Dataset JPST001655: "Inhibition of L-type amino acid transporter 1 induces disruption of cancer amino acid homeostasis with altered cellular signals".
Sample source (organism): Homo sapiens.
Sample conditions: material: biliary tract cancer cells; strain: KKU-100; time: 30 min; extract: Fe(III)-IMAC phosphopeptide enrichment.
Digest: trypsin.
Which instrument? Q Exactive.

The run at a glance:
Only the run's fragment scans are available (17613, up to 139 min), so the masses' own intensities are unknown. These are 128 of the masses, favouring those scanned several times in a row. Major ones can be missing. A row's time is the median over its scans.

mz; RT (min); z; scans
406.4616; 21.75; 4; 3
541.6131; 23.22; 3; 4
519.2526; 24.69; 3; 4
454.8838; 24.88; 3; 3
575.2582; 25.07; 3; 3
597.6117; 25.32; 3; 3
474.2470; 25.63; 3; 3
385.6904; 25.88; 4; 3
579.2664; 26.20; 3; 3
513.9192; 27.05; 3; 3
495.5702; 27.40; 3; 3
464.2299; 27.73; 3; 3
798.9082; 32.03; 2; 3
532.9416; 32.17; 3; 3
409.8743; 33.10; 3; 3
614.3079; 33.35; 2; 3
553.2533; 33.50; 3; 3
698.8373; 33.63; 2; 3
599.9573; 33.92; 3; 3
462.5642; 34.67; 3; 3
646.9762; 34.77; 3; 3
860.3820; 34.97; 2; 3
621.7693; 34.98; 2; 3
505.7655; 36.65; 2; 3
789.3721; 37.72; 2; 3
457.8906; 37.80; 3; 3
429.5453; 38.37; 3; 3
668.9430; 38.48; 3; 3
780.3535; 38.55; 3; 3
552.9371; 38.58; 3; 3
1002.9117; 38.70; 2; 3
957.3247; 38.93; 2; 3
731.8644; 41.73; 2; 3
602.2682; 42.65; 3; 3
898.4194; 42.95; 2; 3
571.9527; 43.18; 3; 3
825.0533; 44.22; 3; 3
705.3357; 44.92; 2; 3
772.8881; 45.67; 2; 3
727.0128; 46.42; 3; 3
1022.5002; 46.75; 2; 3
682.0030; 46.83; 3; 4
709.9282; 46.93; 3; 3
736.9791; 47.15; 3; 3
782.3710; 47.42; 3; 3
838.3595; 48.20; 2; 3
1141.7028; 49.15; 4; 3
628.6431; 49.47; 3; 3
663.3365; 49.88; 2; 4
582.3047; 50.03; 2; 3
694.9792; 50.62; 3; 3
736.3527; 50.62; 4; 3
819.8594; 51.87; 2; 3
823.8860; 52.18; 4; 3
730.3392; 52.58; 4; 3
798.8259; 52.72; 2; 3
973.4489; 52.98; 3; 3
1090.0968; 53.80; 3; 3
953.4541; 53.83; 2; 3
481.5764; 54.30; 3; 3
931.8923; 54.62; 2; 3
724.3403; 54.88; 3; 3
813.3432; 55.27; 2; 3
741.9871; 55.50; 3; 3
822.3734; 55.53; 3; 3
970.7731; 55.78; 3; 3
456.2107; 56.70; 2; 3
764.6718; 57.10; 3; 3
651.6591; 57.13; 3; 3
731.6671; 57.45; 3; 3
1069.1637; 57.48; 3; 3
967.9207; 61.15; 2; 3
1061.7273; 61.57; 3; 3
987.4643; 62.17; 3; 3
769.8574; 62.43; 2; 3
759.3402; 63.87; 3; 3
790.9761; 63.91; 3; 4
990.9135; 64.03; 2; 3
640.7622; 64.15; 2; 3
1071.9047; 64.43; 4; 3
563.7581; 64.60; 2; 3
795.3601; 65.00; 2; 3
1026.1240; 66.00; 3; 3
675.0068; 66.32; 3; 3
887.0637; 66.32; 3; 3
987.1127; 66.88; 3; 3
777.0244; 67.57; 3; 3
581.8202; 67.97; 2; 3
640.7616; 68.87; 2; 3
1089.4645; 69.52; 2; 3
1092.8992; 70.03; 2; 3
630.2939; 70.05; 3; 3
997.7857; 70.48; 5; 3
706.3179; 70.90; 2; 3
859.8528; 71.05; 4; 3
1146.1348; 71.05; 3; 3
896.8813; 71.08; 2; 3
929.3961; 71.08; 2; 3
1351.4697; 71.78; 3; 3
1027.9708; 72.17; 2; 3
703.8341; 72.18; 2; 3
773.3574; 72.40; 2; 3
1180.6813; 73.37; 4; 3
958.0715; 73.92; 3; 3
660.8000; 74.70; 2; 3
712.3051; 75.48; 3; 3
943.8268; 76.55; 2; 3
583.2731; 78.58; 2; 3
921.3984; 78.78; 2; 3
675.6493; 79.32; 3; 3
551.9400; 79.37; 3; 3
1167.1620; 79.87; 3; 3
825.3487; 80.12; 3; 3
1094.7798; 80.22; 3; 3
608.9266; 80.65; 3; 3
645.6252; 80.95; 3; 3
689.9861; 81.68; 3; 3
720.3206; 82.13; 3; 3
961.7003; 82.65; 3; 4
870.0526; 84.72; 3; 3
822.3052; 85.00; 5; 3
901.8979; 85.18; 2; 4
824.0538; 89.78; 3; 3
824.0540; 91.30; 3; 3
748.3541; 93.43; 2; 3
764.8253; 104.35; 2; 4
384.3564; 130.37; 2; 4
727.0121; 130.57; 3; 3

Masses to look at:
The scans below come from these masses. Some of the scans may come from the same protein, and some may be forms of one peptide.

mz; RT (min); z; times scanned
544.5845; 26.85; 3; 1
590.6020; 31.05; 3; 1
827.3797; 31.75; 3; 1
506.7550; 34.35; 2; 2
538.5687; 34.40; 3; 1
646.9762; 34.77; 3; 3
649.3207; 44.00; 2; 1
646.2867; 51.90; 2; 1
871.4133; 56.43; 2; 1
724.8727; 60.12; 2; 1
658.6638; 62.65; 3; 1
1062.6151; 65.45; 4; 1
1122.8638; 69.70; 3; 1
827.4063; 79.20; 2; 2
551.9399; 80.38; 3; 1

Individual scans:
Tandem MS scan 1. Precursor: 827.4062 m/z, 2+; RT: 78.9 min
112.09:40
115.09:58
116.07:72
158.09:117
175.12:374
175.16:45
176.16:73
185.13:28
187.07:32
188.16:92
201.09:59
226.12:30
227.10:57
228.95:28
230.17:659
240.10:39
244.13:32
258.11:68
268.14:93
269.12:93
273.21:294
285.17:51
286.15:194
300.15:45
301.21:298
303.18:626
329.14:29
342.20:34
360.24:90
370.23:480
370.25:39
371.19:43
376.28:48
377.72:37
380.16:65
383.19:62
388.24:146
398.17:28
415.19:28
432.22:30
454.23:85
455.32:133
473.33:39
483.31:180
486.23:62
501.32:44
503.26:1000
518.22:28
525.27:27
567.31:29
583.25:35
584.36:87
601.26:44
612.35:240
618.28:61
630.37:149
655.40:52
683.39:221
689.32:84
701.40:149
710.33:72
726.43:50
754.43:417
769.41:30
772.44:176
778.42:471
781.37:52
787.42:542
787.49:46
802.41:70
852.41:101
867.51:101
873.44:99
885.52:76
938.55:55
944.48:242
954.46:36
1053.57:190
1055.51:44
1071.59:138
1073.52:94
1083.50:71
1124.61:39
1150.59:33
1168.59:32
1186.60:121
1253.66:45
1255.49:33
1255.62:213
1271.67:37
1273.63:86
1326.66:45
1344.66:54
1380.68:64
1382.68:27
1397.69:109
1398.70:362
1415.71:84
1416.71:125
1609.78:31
Fragment matches: [(112.09, "immonium R-NH3"), (158.09, "y1-NH3"), (175.12, "y1"), (185.13, "internal AI"), (187.07, "internal AD"), (201.09, "internal EA"), (230.17, "tag ion"), (240.10, "internal EQ-H2O"), (258.11, "internal EQ"), (273.21, "a1"), (285.17, "y2-H2O"), (286.15, "y2-NH3"), (300.15, "internal IAD"), (301.21, "b1"), (303.18, "y2"), (329.14, "internal AEQ"), (370.23, "b2-H3PO4"), (371.19, "internal AIAD"), (415.19, "y3-NH3"), (432.22, "y3"), (483.31, "b3-H3PO4"), (486.23, "y4-NH3"), (503.26, "y4"), (601.26, "y5-NH3"), (612.35, "b4-H3PO4"), (618.28, "y5"), (683.39, "b5-H3PO4"), (689.32, "y6"), (710.33, "b4"), (754.43, "b6-H3PO4"), (778.42, "prec-H3PO4++"), (781.37, "b5"), (802.41, "y7"), (852.41, "b6"), (867.51, "b7-H3PO4"), (873.44, "y8"), (938.55, "b8-H3PO4"), (944.48, "y9"), (1053.57, "b9-H3PO4"), (1055.51, "y10-H2O"), (1073.52, "y10"), (1124.61, "b10-H3PO4"), (1168.59, "y11-H2O"), (1186.60, "y11"), (1253.66, "b11-H3PO4"), (1255.62, "y12-H3PO4")]
Peptide candidates: {"[TMT6plex]-AS[Phospho]LEAAIADAEQR": "99%"}
Protein: Keratin, type II cytoskeletal 8 (KRT8, P05787) (or a close relative)

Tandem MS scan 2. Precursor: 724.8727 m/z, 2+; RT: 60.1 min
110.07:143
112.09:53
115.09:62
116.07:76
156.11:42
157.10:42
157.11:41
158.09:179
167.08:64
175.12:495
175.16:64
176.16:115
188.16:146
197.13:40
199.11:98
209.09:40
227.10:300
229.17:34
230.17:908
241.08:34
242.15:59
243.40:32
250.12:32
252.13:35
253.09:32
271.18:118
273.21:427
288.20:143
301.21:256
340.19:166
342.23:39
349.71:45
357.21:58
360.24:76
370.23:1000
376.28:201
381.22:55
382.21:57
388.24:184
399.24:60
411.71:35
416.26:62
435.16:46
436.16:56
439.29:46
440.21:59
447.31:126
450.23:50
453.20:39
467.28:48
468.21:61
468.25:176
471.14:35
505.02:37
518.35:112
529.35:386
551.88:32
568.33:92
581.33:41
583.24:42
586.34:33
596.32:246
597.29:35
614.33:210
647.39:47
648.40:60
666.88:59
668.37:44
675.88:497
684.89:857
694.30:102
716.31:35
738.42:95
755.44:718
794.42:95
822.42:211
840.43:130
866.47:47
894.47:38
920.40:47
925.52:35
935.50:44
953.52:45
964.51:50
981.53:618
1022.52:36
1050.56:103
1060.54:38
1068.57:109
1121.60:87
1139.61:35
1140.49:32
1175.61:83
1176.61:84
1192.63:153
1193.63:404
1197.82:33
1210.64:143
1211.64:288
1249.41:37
Fragment matches: [(112.09, "immonium R-NH3"), (157.11, "y1-H2O"), (158.09, "y1-NH3"), (175.12, "y1"), (199.11, "internal PE-CO"), (209.09, "internal PE-H2O"), (227.10, "internal PE"), (230.17, "tag ion"), (242.15, "internal LQ"), (271.18, "y2-NH3"), (273.21, "a1"), (288.20, "y2"), (301.21, "b1"), (340.19, "internal PEL"), (370.23, "b2-H3PO4"), (399.24, "y3-NH3"), (416.26, "y3"), (440.21, "a2"), (453.20, "internal PEPE"), (467.28, "b3-H3PO4"), (468.25, "internal PELQ"), (529.35, "y4"), (581.33, "internal PELQL"), (596.32, "b4-H3PO4"), (675.88, "prec-H3PO4++"), (694.30, "b4"), (738.42, "y6-NH3"), (755.44, "y6"), (822.42, "b6-H3PO4"), (866.47, "y7-H2O"), (920.40, "b6"), (935.50, "b7-H3PO4"), (964.51, "y8-NH3"), (981.53, "y8"), (1050.56, "y9-H3PO4")]
Peptide candidates: {"[TMT6plex]-AS[Phospho]PEPELQLR": "99%"}
Protein: Interferon-induced helicase C domain-containing protein 1 (IFIH1, Q9BYX4)

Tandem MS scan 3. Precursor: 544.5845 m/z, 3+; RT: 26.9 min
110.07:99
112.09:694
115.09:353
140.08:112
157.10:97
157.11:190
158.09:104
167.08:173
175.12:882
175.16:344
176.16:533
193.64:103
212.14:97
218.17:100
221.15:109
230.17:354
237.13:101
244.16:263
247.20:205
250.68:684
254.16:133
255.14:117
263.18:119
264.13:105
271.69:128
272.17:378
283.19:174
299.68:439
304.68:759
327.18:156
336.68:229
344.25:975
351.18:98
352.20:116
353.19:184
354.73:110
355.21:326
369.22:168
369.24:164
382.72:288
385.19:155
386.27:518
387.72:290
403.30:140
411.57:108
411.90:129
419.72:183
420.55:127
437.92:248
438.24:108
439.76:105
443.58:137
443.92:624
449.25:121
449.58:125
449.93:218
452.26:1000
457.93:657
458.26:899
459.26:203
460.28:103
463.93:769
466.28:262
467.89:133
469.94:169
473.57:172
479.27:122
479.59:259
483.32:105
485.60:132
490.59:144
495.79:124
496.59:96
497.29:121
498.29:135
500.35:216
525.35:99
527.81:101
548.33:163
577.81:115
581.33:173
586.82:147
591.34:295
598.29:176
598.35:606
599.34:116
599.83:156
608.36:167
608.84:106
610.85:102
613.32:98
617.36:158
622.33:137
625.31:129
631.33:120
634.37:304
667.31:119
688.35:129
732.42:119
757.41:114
Fragment matches: [(112.09, "immonium R-NH3"), (157.11, "y1-H2O"), (158.09, "y1-NH3"), (175.12, "y1"), (193.64, "b1++"), (230.17, "tag ion"), (299.68, "b3++"), (336.68, "y6++"), (386.27, "b1"), (483.32, "b2"), (581.33, "b3-NH3"), (598.35, "b3")]
Peptide candidates: {"[TMT6plex]-RPDT[Phospho]T[Phospho]APLTDR": "50%", "[TMT6plex]-RPDTT[Phospho]APLT[Phospho]DR": "30%", "[TMT6plex]-RPDT[Phospho]TAPLT[Phospho]DR": "10%"}
Localization is not certain.
Protein: Conserved oligomeric Golgi complex subunit 3 (COG3, Q96JB2)

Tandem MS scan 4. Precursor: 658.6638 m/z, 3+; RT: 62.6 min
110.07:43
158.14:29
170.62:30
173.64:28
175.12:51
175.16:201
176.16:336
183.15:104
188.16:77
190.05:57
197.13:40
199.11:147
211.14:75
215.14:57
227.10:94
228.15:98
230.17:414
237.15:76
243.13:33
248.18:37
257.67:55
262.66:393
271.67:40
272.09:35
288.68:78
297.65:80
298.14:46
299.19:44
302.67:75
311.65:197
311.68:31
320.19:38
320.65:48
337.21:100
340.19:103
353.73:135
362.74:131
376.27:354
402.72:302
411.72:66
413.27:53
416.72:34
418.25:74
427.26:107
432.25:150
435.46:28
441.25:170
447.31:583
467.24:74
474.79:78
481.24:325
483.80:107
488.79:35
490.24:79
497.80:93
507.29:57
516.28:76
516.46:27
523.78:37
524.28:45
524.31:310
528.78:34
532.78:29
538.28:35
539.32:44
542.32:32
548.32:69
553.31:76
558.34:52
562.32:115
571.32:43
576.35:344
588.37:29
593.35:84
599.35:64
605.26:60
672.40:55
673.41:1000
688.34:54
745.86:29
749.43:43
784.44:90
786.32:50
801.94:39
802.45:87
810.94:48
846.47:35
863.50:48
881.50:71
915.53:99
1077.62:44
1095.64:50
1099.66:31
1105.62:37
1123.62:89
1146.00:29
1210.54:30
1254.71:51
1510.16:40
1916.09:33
Fragment matches: [(228.15, "b2-H3PO4++"), (230.17, "tag ion"), (298.14, "internal PEA"), (311.65, "b3-H3PO4++"), (337.21, "y4++"), (340.19, "internal PLE"), (376.27, "y1"), (416.72, "b5-H3PO4++"), (447.31, "y2"), (481.24, "b6-H3PO4++"), (558.34, "y3-H2O"), (576.35, "y3"), (673.41, "y4"), (784.44, "y5-H2O"), (802.45, "y5"), (915.53, "y6"), (1254.71, "y9")]
Peptide candidates: {"[TMT6plex]-S[Phospho]RS[Phospho]PLELEPEAK[TMT6plex]": "99%"}
Protein: DNA damage-binding protein 2 (DDB2, Q92466)

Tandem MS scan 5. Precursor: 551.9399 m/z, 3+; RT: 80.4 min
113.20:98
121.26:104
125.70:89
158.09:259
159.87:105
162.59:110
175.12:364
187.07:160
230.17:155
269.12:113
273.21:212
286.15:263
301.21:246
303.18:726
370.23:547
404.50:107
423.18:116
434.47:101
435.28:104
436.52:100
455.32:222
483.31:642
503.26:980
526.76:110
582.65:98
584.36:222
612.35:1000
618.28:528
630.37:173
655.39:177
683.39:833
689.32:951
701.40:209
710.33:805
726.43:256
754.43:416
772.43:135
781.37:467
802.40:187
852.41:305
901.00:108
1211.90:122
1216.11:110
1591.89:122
The same neutral mass as scan 1, in a different charge state. Recurring here: scan 1's b5, b6, y1, y2, y4, y5, y6 and y7.
Fragment matches: [(158.09, "y1-NH3"), (175.12, "y1"), (187.07, "internal AD"), (230.17, "tag ion"), (273.21, "a1"), (286.15, "y2-NH3"), (301.21, "b1"), (303.18, "y2"), (370.23, "b2-H3PO4"), (483.31, "b3-H3PO4"), (503.26, "y4"), (612.35, "b4-H3PO4"), (618.28, "y5"), (683.39, "b5-H3PO4"), (689.32, "y6"), (710.33, "b4"), (754.43, "b6-H3PO4"), (781.37, "b5"), (802.40, "y7"), (852.41, "b6")]
Peptide candidates: {"[TMT6plex]-AS[Phospho]LEAAIADAEQR": "99%"}
Protein: Keratin, type II cytoskeletal 8 (KRT8, P05787) (or a close relative)

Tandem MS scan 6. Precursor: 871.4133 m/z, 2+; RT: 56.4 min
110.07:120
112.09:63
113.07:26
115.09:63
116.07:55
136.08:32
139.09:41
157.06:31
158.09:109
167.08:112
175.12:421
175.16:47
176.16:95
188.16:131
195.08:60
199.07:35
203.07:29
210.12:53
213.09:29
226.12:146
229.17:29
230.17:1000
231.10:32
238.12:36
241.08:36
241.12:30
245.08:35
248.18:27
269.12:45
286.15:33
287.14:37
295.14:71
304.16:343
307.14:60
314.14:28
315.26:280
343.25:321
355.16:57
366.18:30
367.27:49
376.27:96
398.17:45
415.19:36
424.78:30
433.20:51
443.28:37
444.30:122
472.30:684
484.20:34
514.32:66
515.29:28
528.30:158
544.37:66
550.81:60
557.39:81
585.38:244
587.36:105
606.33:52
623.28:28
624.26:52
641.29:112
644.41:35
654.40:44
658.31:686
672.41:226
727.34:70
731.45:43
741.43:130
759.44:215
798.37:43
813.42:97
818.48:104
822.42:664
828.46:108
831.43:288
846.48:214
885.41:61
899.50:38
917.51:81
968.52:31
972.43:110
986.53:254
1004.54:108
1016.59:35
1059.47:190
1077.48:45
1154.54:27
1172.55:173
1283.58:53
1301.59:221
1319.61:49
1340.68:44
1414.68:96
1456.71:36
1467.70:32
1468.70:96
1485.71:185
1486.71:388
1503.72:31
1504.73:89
Fragment matches: [(112.09, "immonium R-NH3"), (158.09, "y1-NH3"), (175.12, "y1"), (226.12, "internal PQ"), (230.17, "tag ion"), (286.15, "y2-H2O"), (287.14, "y2-NH3"), (304.16, "y2"), (315.26, "a1"), (343.25, "b1"), (355.16, "internal PQE"), (415.19, "y3-H2O"), (433.20, "y3"), (444.30, "a2"), (472.30, "b2"), (484.20, "internal PQEE"), (557.39, "a3"), (585.38, "b3"), (641.29, "y5-NH3"), (644.41, "a4"), (654.40, "b4-H2O"), (658.31, "y5"), (672.41, "b4"), (727.34, "y6-H3PO4"), (731.45, "a5"), (741.43, "b5-H2O"), (759.44, "b5"), (798.37, "y7-H3PO4"), (818.48, "a6"), (822.42, "prec-H3PO4++"), (828.46, "b6-H2O"), (846.48, "b6"), (885.41, "y8-H3PO4"), (899.50, "b7-H2O"), (917.51, "b7"), (972.43, "y9-H3PO4"), (986.53, "b8-H3PO4"), (1059.47, "y10-H3PO4"), (1172.55, "y11-H3PO4"), (1301.59, "y12-H3PO4"), (1340.68, "b11-H3PO4")]
Peptide candidates: {"[TMT6plex]-LELSSSAS[Phospho]PQEER": "99%"}
Protein: Activating molecule in BECN1-regulated autophagy protein 1 (AMBRA1, Q9C0C7)

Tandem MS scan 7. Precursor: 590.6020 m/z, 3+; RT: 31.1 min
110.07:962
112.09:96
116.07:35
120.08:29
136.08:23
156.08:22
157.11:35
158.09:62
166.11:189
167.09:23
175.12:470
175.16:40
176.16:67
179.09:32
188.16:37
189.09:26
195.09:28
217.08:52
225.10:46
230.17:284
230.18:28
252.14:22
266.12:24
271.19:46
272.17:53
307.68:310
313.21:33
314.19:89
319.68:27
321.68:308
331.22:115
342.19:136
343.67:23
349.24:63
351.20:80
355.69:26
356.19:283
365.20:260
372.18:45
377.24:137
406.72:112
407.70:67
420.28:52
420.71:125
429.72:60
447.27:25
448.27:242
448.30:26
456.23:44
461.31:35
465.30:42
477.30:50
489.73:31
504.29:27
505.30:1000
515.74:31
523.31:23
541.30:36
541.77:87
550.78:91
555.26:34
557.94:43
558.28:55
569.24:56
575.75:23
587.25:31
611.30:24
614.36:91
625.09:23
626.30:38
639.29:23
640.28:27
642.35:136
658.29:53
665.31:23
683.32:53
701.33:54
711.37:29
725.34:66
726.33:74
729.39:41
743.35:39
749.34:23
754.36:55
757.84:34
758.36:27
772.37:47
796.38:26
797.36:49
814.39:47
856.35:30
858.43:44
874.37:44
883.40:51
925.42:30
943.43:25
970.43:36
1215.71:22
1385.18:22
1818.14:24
Fragment matches: [(110.07, "immonium H"), (112.09, "immonium R-NH3"), (120.08, "immonium F"), (157.11, "y1-H2O"), (158.09, "y1-NH3"), (166.11, "y2++"), (167.09, "internal GH-CO"), (175.12, "y1"), (189.09, "internal SE-CO"), (195.09, "internal GH"), (217.08, "internal SE"), (225.10, "internal HS"), (230.17, "tag ion"), (252.14, "y4++"), (266.12, "internal AGH"), (313.21, "y2-H2O"), (314.19, "y2-NH3"), (321.68, "b4++"), (331.22, "y2"), (343.67, "y7-H3PO4++"), (349.24, "a1"), (356.19, "b5-H2O++"), (365.20, "b5++"), (372.18, "y8-H3PO4++"), (377.24, "b1"), (407.70, "y9-H3PO4++"), (420.28, "a2"), (420.71, "b6-H2O++"), (429.72, "b6++"), (448.27, "b2"), (456.23, "b7-H2O++"), (477.30, "a3"), (505.30, "b3"), (515.74, "y11-H3PO4++"), (557.94, "prec-H3PO4+++"), (558.28, "prec-H3PO4+++ 13C"), (614.36, "a4"), (642.35, "b4"), (711.37, "b5-H2O"), (729.39, "b5"), (743.35, "y8-H3PO4"), (814.39, "y9-H3PO4"), (858.43, "b6"), (943.43, "y10-H3PO4")]
Peptide candidates: {"[TMT6plex]-FAGHSEAGGGS[Phospho]GDRR": "99%"}
Protein: Serine/threonine-protein kinase PAK 4 (PAK4, O96013)

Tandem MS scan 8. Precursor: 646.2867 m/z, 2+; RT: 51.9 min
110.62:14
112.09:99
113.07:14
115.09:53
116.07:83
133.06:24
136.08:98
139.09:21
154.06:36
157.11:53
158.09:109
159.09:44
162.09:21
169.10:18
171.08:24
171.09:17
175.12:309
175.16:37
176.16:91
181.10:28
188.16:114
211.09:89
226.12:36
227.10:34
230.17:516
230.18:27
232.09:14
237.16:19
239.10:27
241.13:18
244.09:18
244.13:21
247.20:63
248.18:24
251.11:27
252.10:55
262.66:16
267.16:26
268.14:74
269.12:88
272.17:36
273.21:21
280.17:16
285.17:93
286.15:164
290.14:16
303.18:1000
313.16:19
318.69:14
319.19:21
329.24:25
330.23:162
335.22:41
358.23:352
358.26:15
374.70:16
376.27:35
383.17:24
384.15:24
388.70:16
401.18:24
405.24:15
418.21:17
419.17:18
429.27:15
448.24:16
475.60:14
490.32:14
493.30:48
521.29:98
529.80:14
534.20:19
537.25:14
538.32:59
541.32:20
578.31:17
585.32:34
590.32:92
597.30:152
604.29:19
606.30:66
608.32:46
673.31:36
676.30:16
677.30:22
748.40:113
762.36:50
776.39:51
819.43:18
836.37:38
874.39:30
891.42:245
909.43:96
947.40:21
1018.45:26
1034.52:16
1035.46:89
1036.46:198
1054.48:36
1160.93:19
Fragment matches: [(112.09, "immonium R-NH3"), (136.08, "immonium Y"), (157.11, "y1-H2O"), (158.09, "y1-NH3"), (159.09, "immonium W"), (175.12, "y1"), (230.17, "tag ion"), (244.09, "internal DQ"), (285.17, "y2-H2O"), (286.15, "y2-NH3"), (303.18, "y2"), (330.23, "a1"), (358.23, "b1"), (401.18, "y3-NH3"), (418.21, "y3"), (493.30, "a2"), (521.29, "b2"), (590.32, "b3-H3PO4"), (597.30, "prec-H3PO4++"), (604.29, "y4"), (673.31, "y5-H3PO4"), (776.39, "b4-H3PO4"), (836.37, "y6-H3PO4"), (891.42, "b5-H3PO4")]
Peptide candidates: {"[TMT6plex]-QYS[Phospho]WDQR": "99%"}
Protein: Protein XRP2 (RP2, O75695)

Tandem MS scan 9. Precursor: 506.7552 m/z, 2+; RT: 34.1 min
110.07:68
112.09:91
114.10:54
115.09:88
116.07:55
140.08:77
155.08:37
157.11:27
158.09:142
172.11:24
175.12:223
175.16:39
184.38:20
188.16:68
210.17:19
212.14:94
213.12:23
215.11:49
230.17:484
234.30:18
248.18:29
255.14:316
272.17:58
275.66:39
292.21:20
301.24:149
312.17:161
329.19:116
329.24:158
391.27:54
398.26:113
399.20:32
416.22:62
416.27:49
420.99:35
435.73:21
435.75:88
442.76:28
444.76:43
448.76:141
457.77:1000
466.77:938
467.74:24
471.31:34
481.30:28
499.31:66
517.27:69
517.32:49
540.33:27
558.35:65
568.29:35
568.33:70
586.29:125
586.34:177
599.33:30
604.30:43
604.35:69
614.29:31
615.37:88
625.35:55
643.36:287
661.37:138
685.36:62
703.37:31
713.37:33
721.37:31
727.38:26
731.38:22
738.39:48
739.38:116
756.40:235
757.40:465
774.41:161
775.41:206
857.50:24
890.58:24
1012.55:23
Fragment matches: [(112.09, "immonium R-NH3"), (157.11, "y1-H2O"), (158.09, "y1-NH3"), (175.12, "y1"), (230.17, "tag ion"), (255.14, "y2-NH3"), (272.17, "y2"), (301.24, "a1"), (312.17, "y3-NH3"), (329.19, "y3"), (329.24, "b1"), (398.26, "b2-H3PO4"), (399.20, "y4-NH3"), (416.22, "y4"), (457.77, "prec-H3PO4++"), (499.31, "b3-H3PO4"), (517.27, "y5"), (586.29, "y6-H3PO4"), (586.34, "b4-H3PO4"), (643.36, "b5-H3PO4")]
Peptide candidates: {"[TMT6plex]-VS[Phospho]TSGPR": "80%", "[TMT6plex]-VST[Phospho]SGPR": "15%"}
Localization is not certain.
Protein: Keratin, type II cytoskeletal 8 (KRT8, P05787) (or a close relative)

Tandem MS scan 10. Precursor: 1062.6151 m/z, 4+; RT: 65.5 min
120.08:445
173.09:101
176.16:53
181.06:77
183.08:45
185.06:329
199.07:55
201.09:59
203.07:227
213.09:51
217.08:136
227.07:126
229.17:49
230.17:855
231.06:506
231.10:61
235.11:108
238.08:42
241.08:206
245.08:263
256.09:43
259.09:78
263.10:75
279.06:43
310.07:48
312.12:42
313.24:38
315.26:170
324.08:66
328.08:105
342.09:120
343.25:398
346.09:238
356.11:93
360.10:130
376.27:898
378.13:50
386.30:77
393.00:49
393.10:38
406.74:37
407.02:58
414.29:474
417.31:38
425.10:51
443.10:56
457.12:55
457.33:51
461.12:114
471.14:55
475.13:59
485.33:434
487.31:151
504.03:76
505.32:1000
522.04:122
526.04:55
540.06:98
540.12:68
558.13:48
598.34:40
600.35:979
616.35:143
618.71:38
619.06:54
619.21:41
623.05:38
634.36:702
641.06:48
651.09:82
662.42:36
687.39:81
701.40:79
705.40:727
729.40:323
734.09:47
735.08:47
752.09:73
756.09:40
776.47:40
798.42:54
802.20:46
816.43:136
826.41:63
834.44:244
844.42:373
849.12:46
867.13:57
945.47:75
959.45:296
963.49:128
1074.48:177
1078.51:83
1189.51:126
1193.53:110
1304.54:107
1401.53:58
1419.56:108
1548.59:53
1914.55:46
Fragment matches: none
Peptide candidates: no reliable match

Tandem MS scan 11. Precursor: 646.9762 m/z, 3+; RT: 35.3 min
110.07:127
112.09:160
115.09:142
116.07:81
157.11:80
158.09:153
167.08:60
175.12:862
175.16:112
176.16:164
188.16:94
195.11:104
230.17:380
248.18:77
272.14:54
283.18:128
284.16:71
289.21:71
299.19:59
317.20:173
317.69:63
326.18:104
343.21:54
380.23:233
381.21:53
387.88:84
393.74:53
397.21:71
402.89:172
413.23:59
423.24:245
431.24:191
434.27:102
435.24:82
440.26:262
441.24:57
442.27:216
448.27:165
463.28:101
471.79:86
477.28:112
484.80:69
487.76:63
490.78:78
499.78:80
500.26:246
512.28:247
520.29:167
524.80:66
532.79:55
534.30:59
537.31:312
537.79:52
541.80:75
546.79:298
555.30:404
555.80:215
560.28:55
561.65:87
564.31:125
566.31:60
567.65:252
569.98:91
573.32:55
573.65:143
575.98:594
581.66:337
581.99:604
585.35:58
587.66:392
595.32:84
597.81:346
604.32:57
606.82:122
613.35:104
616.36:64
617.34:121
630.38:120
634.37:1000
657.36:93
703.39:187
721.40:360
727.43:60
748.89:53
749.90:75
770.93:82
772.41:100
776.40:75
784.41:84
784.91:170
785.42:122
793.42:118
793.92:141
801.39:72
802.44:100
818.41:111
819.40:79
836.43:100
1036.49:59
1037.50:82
Fragment matches: [(112.09, "immonium R-NH3"), (157.11, "y1-H2O"), (158.09, "y1-NH3"), (175.12, "y1"), (230.17, "tag ion"), (289.21, "a1"), (317.20, "b1"), (317.69, "y6++"), (326.18, "y3-NH3"), (343.21, "y3"), (413.23, "b2-H2O"), (423.24, "y4-NH3"), (431.24, "b2"), (440.26, "y4"), (463.28, "b6-H3PO4++"), (487.76, "y9-H3PO4++"), (500.26, "b3-H3PO4"), (520.29, "y5-NH3"), (537.31, "y5"), (613.35, "b4-H3PO4"), (617.34, "y6-NH3"), (634.37, "y6"), (703.39, "y7-H3PO4"), (818.41, "y8-H3PO4")]
Peptide candidates: {"[TMT6plex]-SNS[Phospho]LRRDS[Phospho]PPPPAR": "98%"}
Protein: Serine/threonine-protein kinase PAK 4 (PAK4, O96013)

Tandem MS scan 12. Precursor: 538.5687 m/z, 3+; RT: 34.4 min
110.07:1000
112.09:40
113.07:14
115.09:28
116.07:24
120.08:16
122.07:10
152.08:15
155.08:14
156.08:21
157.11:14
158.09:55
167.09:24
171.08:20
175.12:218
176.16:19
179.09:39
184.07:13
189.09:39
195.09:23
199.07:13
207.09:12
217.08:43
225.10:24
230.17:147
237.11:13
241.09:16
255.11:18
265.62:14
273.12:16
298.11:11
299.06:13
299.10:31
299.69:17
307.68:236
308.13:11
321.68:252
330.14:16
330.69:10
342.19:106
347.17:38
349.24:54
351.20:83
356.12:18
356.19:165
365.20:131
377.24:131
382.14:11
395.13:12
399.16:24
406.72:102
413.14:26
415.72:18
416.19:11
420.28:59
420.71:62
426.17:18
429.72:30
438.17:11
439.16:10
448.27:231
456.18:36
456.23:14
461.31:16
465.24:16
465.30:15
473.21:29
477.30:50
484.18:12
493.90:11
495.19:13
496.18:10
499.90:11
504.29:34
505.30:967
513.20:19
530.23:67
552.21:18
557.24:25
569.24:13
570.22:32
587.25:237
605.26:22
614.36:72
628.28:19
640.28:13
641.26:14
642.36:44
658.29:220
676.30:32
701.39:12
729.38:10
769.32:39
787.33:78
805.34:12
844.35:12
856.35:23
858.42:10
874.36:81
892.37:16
Relative to scan 7, this peptide measures about 156.10 Da lighter. Recurring here: that scan's b3, b4, b4++, b5, b5++, b6, b6++ and y1.
Fragment matches: [(110.07, "immonium H"), (112.09, "immonium R-NH3"), (120.08, "immonium F"), (157.11, "y1-H2O"), (158.09, "y1-NH3"), (167.09, "internal GH-CO"), (175.12, "y1"), (189.09, "internal SE-CO"), (195.09, "internal GH"), (199.07, "internal SE-H2O"), (207.09, "internal HS-H2O"), (217.08, "internal SE"), (225.10, "internal HS"), (230.17, "tag ion"), (237.11, "y5-H3PO4++"), (265.62, "y6-H3PO4++"), (273.12, "y2-NH3"), (321.68, "b4++"), (330.14, "y3-NH3"), (347.17, "y3"), (349.24, "a1"), (356.19, "b5-H2O++"), (365.20, "b5++"), (377.24, "b1"), (416.19, "y4-H3PO4"), (420.28, "a2"), (420.71, "b6-H2O++"), (429.72, "b6++"), (448.27, "b2"), (456.23, "b7-H2O++"), (465.24, "b7++"), (473.21, "y5-H3PO4"), (477.30, "a3"), (505.30, "b3"), (530.23, "y6-H3PO4"), (587.25, "y7-H3PO4"), (614.36, "a4"), (642.36, "b4"), (658.29, "y8-H3PO4"), (701.39, "a5"), (729.38, "b5"), (787.33, "y9-H3PO4"), (858.42, "b6"), (874.36, "y10-H3PO4")]
Peptide candidates: {"[TMT6plex]-FAGHSEAGGGS[Phospho]GDR": "99%"}
Protein: Serine/threonine-protein kinase PAK 4 (PAK4, O96013)

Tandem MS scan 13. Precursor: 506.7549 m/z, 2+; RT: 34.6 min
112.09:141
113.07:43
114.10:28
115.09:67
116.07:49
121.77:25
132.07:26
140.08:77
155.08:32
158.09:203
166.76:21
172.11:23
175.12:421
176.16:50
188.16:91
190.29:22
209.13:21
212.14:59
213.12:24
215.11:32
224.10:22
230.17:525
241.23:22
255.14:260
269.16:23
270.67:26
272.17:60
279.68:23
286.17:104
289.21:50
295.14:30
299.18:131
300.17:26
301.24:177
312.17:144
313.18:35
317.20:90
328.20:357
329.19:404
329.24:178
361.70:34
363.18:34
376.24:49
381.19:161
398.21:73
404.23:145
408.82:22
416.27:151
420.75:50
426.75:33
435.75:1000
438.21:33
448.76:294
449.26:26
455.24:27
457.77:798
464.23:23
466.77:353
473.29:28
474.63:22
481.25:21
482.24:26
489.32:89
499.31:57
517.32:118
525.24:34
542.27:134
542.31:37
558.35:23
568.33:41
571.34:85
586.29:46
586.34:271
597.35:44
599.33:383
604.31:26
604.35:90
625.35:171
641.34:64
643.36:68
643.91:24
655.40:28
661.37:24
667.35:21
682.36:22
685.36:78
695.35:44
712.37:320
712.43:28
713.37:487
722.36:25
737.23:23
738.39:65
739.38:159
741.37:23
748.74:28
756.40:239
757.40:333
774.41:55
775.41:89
Fragment matches: [(112.09, "immonium R-NH3"), (158.09, "y1-NH3"), (175.12, "y1"), (230.17, "tag ion"), (255.14, "y2-NH3"), (272.17, "y2"), (301.24, "a1"), (312.17, "y3-NH3"), (329.19, "y3"), (329.24, "b1"), (398.21, "y4-H3PO4"), (416.27, "b2"), (457.77, "prec-H3PO4++"), (489.32, "a3"), (499.31, "b3-H2O"), (517.32, "b3"), (586.29, "y6-H3PO4"), (586.34, "b4-H3PO4"), (643.36, "b5-H3PO4")]
Peptide candidates: {"[TMT6plex]-VSTS[Phospho]GPR": "98%"}
Protein: Keratin, type II cytoskeletal 8 (KRT8, P05787) (or a close relative)

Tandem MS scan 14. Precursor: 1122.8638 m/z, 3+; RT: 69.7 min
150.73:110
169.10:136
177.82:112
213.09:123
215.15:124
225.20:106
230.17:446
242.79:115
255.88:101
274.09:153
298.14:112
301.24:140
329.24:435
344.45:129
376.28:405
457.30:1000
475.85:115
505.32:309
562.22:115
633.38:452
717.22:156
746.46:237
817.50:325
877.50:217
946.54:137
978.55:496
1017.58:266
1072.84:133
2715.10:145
Fragment matches: [(169.10, "internal PA"), (230.17, "tag ion"), (298.14, "internal PAE"), (301.24, "a1"), (329.24, "b1"), (376.28, "y1"), (457.30, "b2"), (505.32, "y2"), (633.38, "y3"), (746.46, "y4"), (817.50, "y5"), (877.50, "b6"), (946.54, "y6"), (978.55, "b7"), (1017.58, "y7")]
Peptide candidates: {"[TMT6plex]-VQPPPETPAEEEM[Oxidation]ET[Phospho]ETEAEALQEK[TMT6plex]": "45%", "[TMT6plex]-VQPPPETPAEEEM[Oxidation]ETET[Phospho]EAEALQEK[TMT6plex]": "40%"}
Localization is not certain.
Protein: Proline-, glutamic acid- and leucine-rich protein 1 (PELP1, Q8IZL8)

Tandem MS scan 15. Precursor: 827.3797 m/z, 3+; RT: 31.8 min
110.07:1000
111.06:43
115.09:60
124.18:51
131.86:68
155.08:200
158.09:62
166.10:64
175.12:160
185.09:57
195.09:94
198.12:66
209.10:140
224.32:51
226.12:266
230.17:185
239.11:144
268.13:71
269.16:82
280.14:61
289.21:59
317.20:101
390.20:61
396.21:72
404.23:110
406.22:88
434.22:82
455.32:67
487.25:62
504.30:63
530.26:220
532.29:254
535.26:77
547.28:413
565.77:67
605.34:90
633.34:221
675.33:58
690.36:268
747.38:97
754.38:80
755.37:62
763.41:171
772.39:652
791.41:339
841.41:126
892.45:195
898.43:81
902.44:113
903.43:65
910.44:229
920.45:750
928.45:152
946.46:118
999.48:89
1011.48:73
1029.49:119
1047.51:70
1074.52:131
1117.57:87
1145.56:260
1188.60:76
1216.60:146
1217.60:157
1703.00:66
Fragment matches: [(110.07, "immonium H"), (155.08, "internal PG"), (158.09, "y1-NH3"), (175.12, "y1"), (185.09, "internal PS"), (198.12, "internal PQ-CO"), (209.10, "internal AH"), (226.12, "internal PQ"), (230.17, "tag ion"), (239.11, "internal HT"), (280.14, "internal AAH"), (289.21, "a1"), (317.20, "b1"), (404.23, "b2"), (434.22, "internal PGAAH"), (504.30, "a3"), (530.26, "y5-NH3"), (532.29, "b3"), (535.26, "internal PGAAHT"), (547.28, "y5"), (605.34, "a4"), (633.34, "b4"), (675.33, "y6"), (690.36, "b5"), (754.38, "y7-H2O"), (755.37, "y7-NH3"), (763.41, "a6"), (772.39, "y7"), (791.41, "b6"), (841.41, "y8-H3PO4"), (892.45, "a7"), (902.44, "b7-H2O"), (920.45, "b7"), (928.45, "y9-H3PO4"), (999.48, "b8-H2O"), (1029.49, "y10-H3PO4"), (1074.52, "b9"), (1117.57, "a10"), (1145.56, "b10"), (1188.60, "a11"), (1216.60, "b11"), (1217.60, "b11 13C")]
Peptide candidates: {"[TMT6plex]-SSQTGTEPGAAHTSS[Phospho]PQPSTSR": "95%"}
Protein: Activating molecule in BECN1-regulated autophagy protein 1 (AMBRA1, Q9C0C7)

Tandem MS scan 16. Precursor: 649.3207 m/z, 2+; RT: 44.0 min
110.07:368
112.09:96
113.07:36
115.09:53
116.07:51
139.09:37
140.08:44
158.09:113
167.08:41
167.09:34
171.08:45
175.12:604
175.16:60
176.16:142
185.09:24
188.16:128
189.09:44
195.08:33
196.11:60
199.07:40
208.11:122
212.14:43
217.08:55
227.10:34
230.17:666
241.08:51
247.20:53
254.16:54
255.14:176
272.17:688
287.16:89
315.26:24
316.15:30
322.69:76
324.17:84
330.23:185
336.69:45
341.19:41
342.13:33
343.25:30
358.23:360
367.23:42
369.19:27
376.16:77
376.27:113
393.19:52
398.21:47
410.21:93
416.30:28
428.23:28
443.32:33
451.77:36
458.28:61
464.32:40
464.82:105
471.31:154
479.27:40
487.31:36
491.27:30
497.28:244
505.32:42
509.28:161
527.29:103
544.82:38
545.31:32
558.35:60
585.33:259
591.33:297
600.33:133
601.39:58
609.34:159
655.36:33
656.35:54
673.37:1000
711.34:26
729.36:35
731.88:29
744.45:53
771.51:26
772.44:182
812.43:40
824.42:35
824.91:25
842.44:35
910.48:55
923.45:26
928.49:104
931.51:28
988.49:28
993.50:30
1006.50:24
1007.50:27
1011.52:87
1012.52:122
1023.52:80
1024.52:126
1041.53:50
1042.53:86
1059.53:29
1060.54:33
Fragment matches: [(112.09, "immonium R-NH3"), (158.09, "y1-NH3"), (175.12, "y1"), (230.17, "tag ion"), (254.16, "y2-H2O"), (255.14, "y2-NH3"), (272.17, "y2"), (316.15, "internal LSD"), (330.23, "a1"), (341.19, "y3-H3PO4"), (358.23, "b1"), (428.23, "y4-H3PO4"), (443.32, "a2"), (471.31, "b2"), (527.29, "y5-H3PO4"), (558.35, "b3"), (600.33, "prec-H3PO4++"), (655.36, "b4-H2O"), (656.35, "b4-NH3"), (673.37, "b4"), (729.36, "y7-H3PO4"), (744.45, "a5"), (772.44, "b5"), (842.44, "b6-NH3"), (928.49, "b7-H3PO4")]
Peptide candidates: {"[TMT6plex]-QLSDVSS[Phospho]PR": "98%"}
Protein: Ankycorbin (RAI14, Q9P0K7)

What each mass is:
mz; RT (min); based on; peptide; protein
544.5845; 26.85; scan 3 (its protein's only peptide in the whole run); [TMT6plex]-RPDT[Phospho]T[Phospho]APLTDR (site uncertain); COG3 (rests on one peptide)
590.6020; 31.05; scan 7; [TMT6plex]-FAGHSEAGGGS[Phospho]GDRR; PAK4
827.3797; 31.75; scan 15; [TMT6plex]-SSQTGTEPGAAHTSS[Phospho]PQPSTSR; AMBRA1
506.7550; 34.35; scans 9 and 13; [TMT6plex]-VSTS[Phospho]GPR; KRT8 (or a close relative)
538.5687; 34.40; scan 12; [TMT6plex]-FAGHSEAGGGS[Phospho]GDR; PAK4
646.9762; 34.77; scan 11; [TMT6plex]-SNS[Phospho]LRRDS[Phospho]PPPPAR; PAK4
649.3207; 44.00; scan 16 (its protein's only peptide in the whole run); [TMT6plex]-QLSDVSS[Phospho]PR; RAI14 (rests on one peptide)
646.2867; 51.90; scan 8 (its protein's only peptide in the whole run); [TMT6plex]-QYS[Phospho]WDQR; RP2 (rests on one peptide)
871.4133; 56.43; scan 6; [TMT6plex]-LELSSSAS[Phospho]PQEER; AMBRA1
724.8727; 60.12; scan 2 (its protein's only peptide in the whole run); [TMT6plex]-AS[Phospho]PEPELQLR; IFIH1 (rests on one peptide)
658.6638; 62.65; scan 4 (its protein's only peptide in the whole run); [TMT6plex]-S[Phospho]RS[Phospho]PLELEPEAK[TMT6plex]; DDB2 (rests on one peptide)
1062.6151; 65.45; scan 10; unknown; -
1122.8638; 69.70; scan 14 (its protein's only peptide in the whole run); [TMT6plex]-VQPPPETPAEEEM[Oxidation]ET[Phospho]ETEAEALQEK[TMT6plex] (site uncertain); PELP1 (rests on one peptide)
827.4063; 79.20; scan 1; [TMT6plex]-AS[Phospho]LEAAIADAEQR; KRT8 (or a close relative)
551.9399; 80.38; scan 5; [TMT6plex]-AS[Phospho]LEAAIADAEQR; KRT8 (or a close relative)

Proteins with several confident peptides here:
- Scans 1, 5, 9 and 13: 2 peptides of Keratin, type II cytoskeletal 8 (KRT8, P05787). These scans cover residues 12-18 and 329-341 of its 483 residues.
- Scans 6 and 15: 2 peptides of Activating molecule in BECN1-regulated autophagy protein 1 (AMBRA1, Q9C0C7). These scans cover residues 632-644 and 1191-1212 of its 1298 residues.
- Scans 7, 11 and 12: 3 peptides of Serine/threonine-protein kinase PAK 4 (PAK4, O96013). These scans cover residues 97-110 and 138-152 of its 591 residues.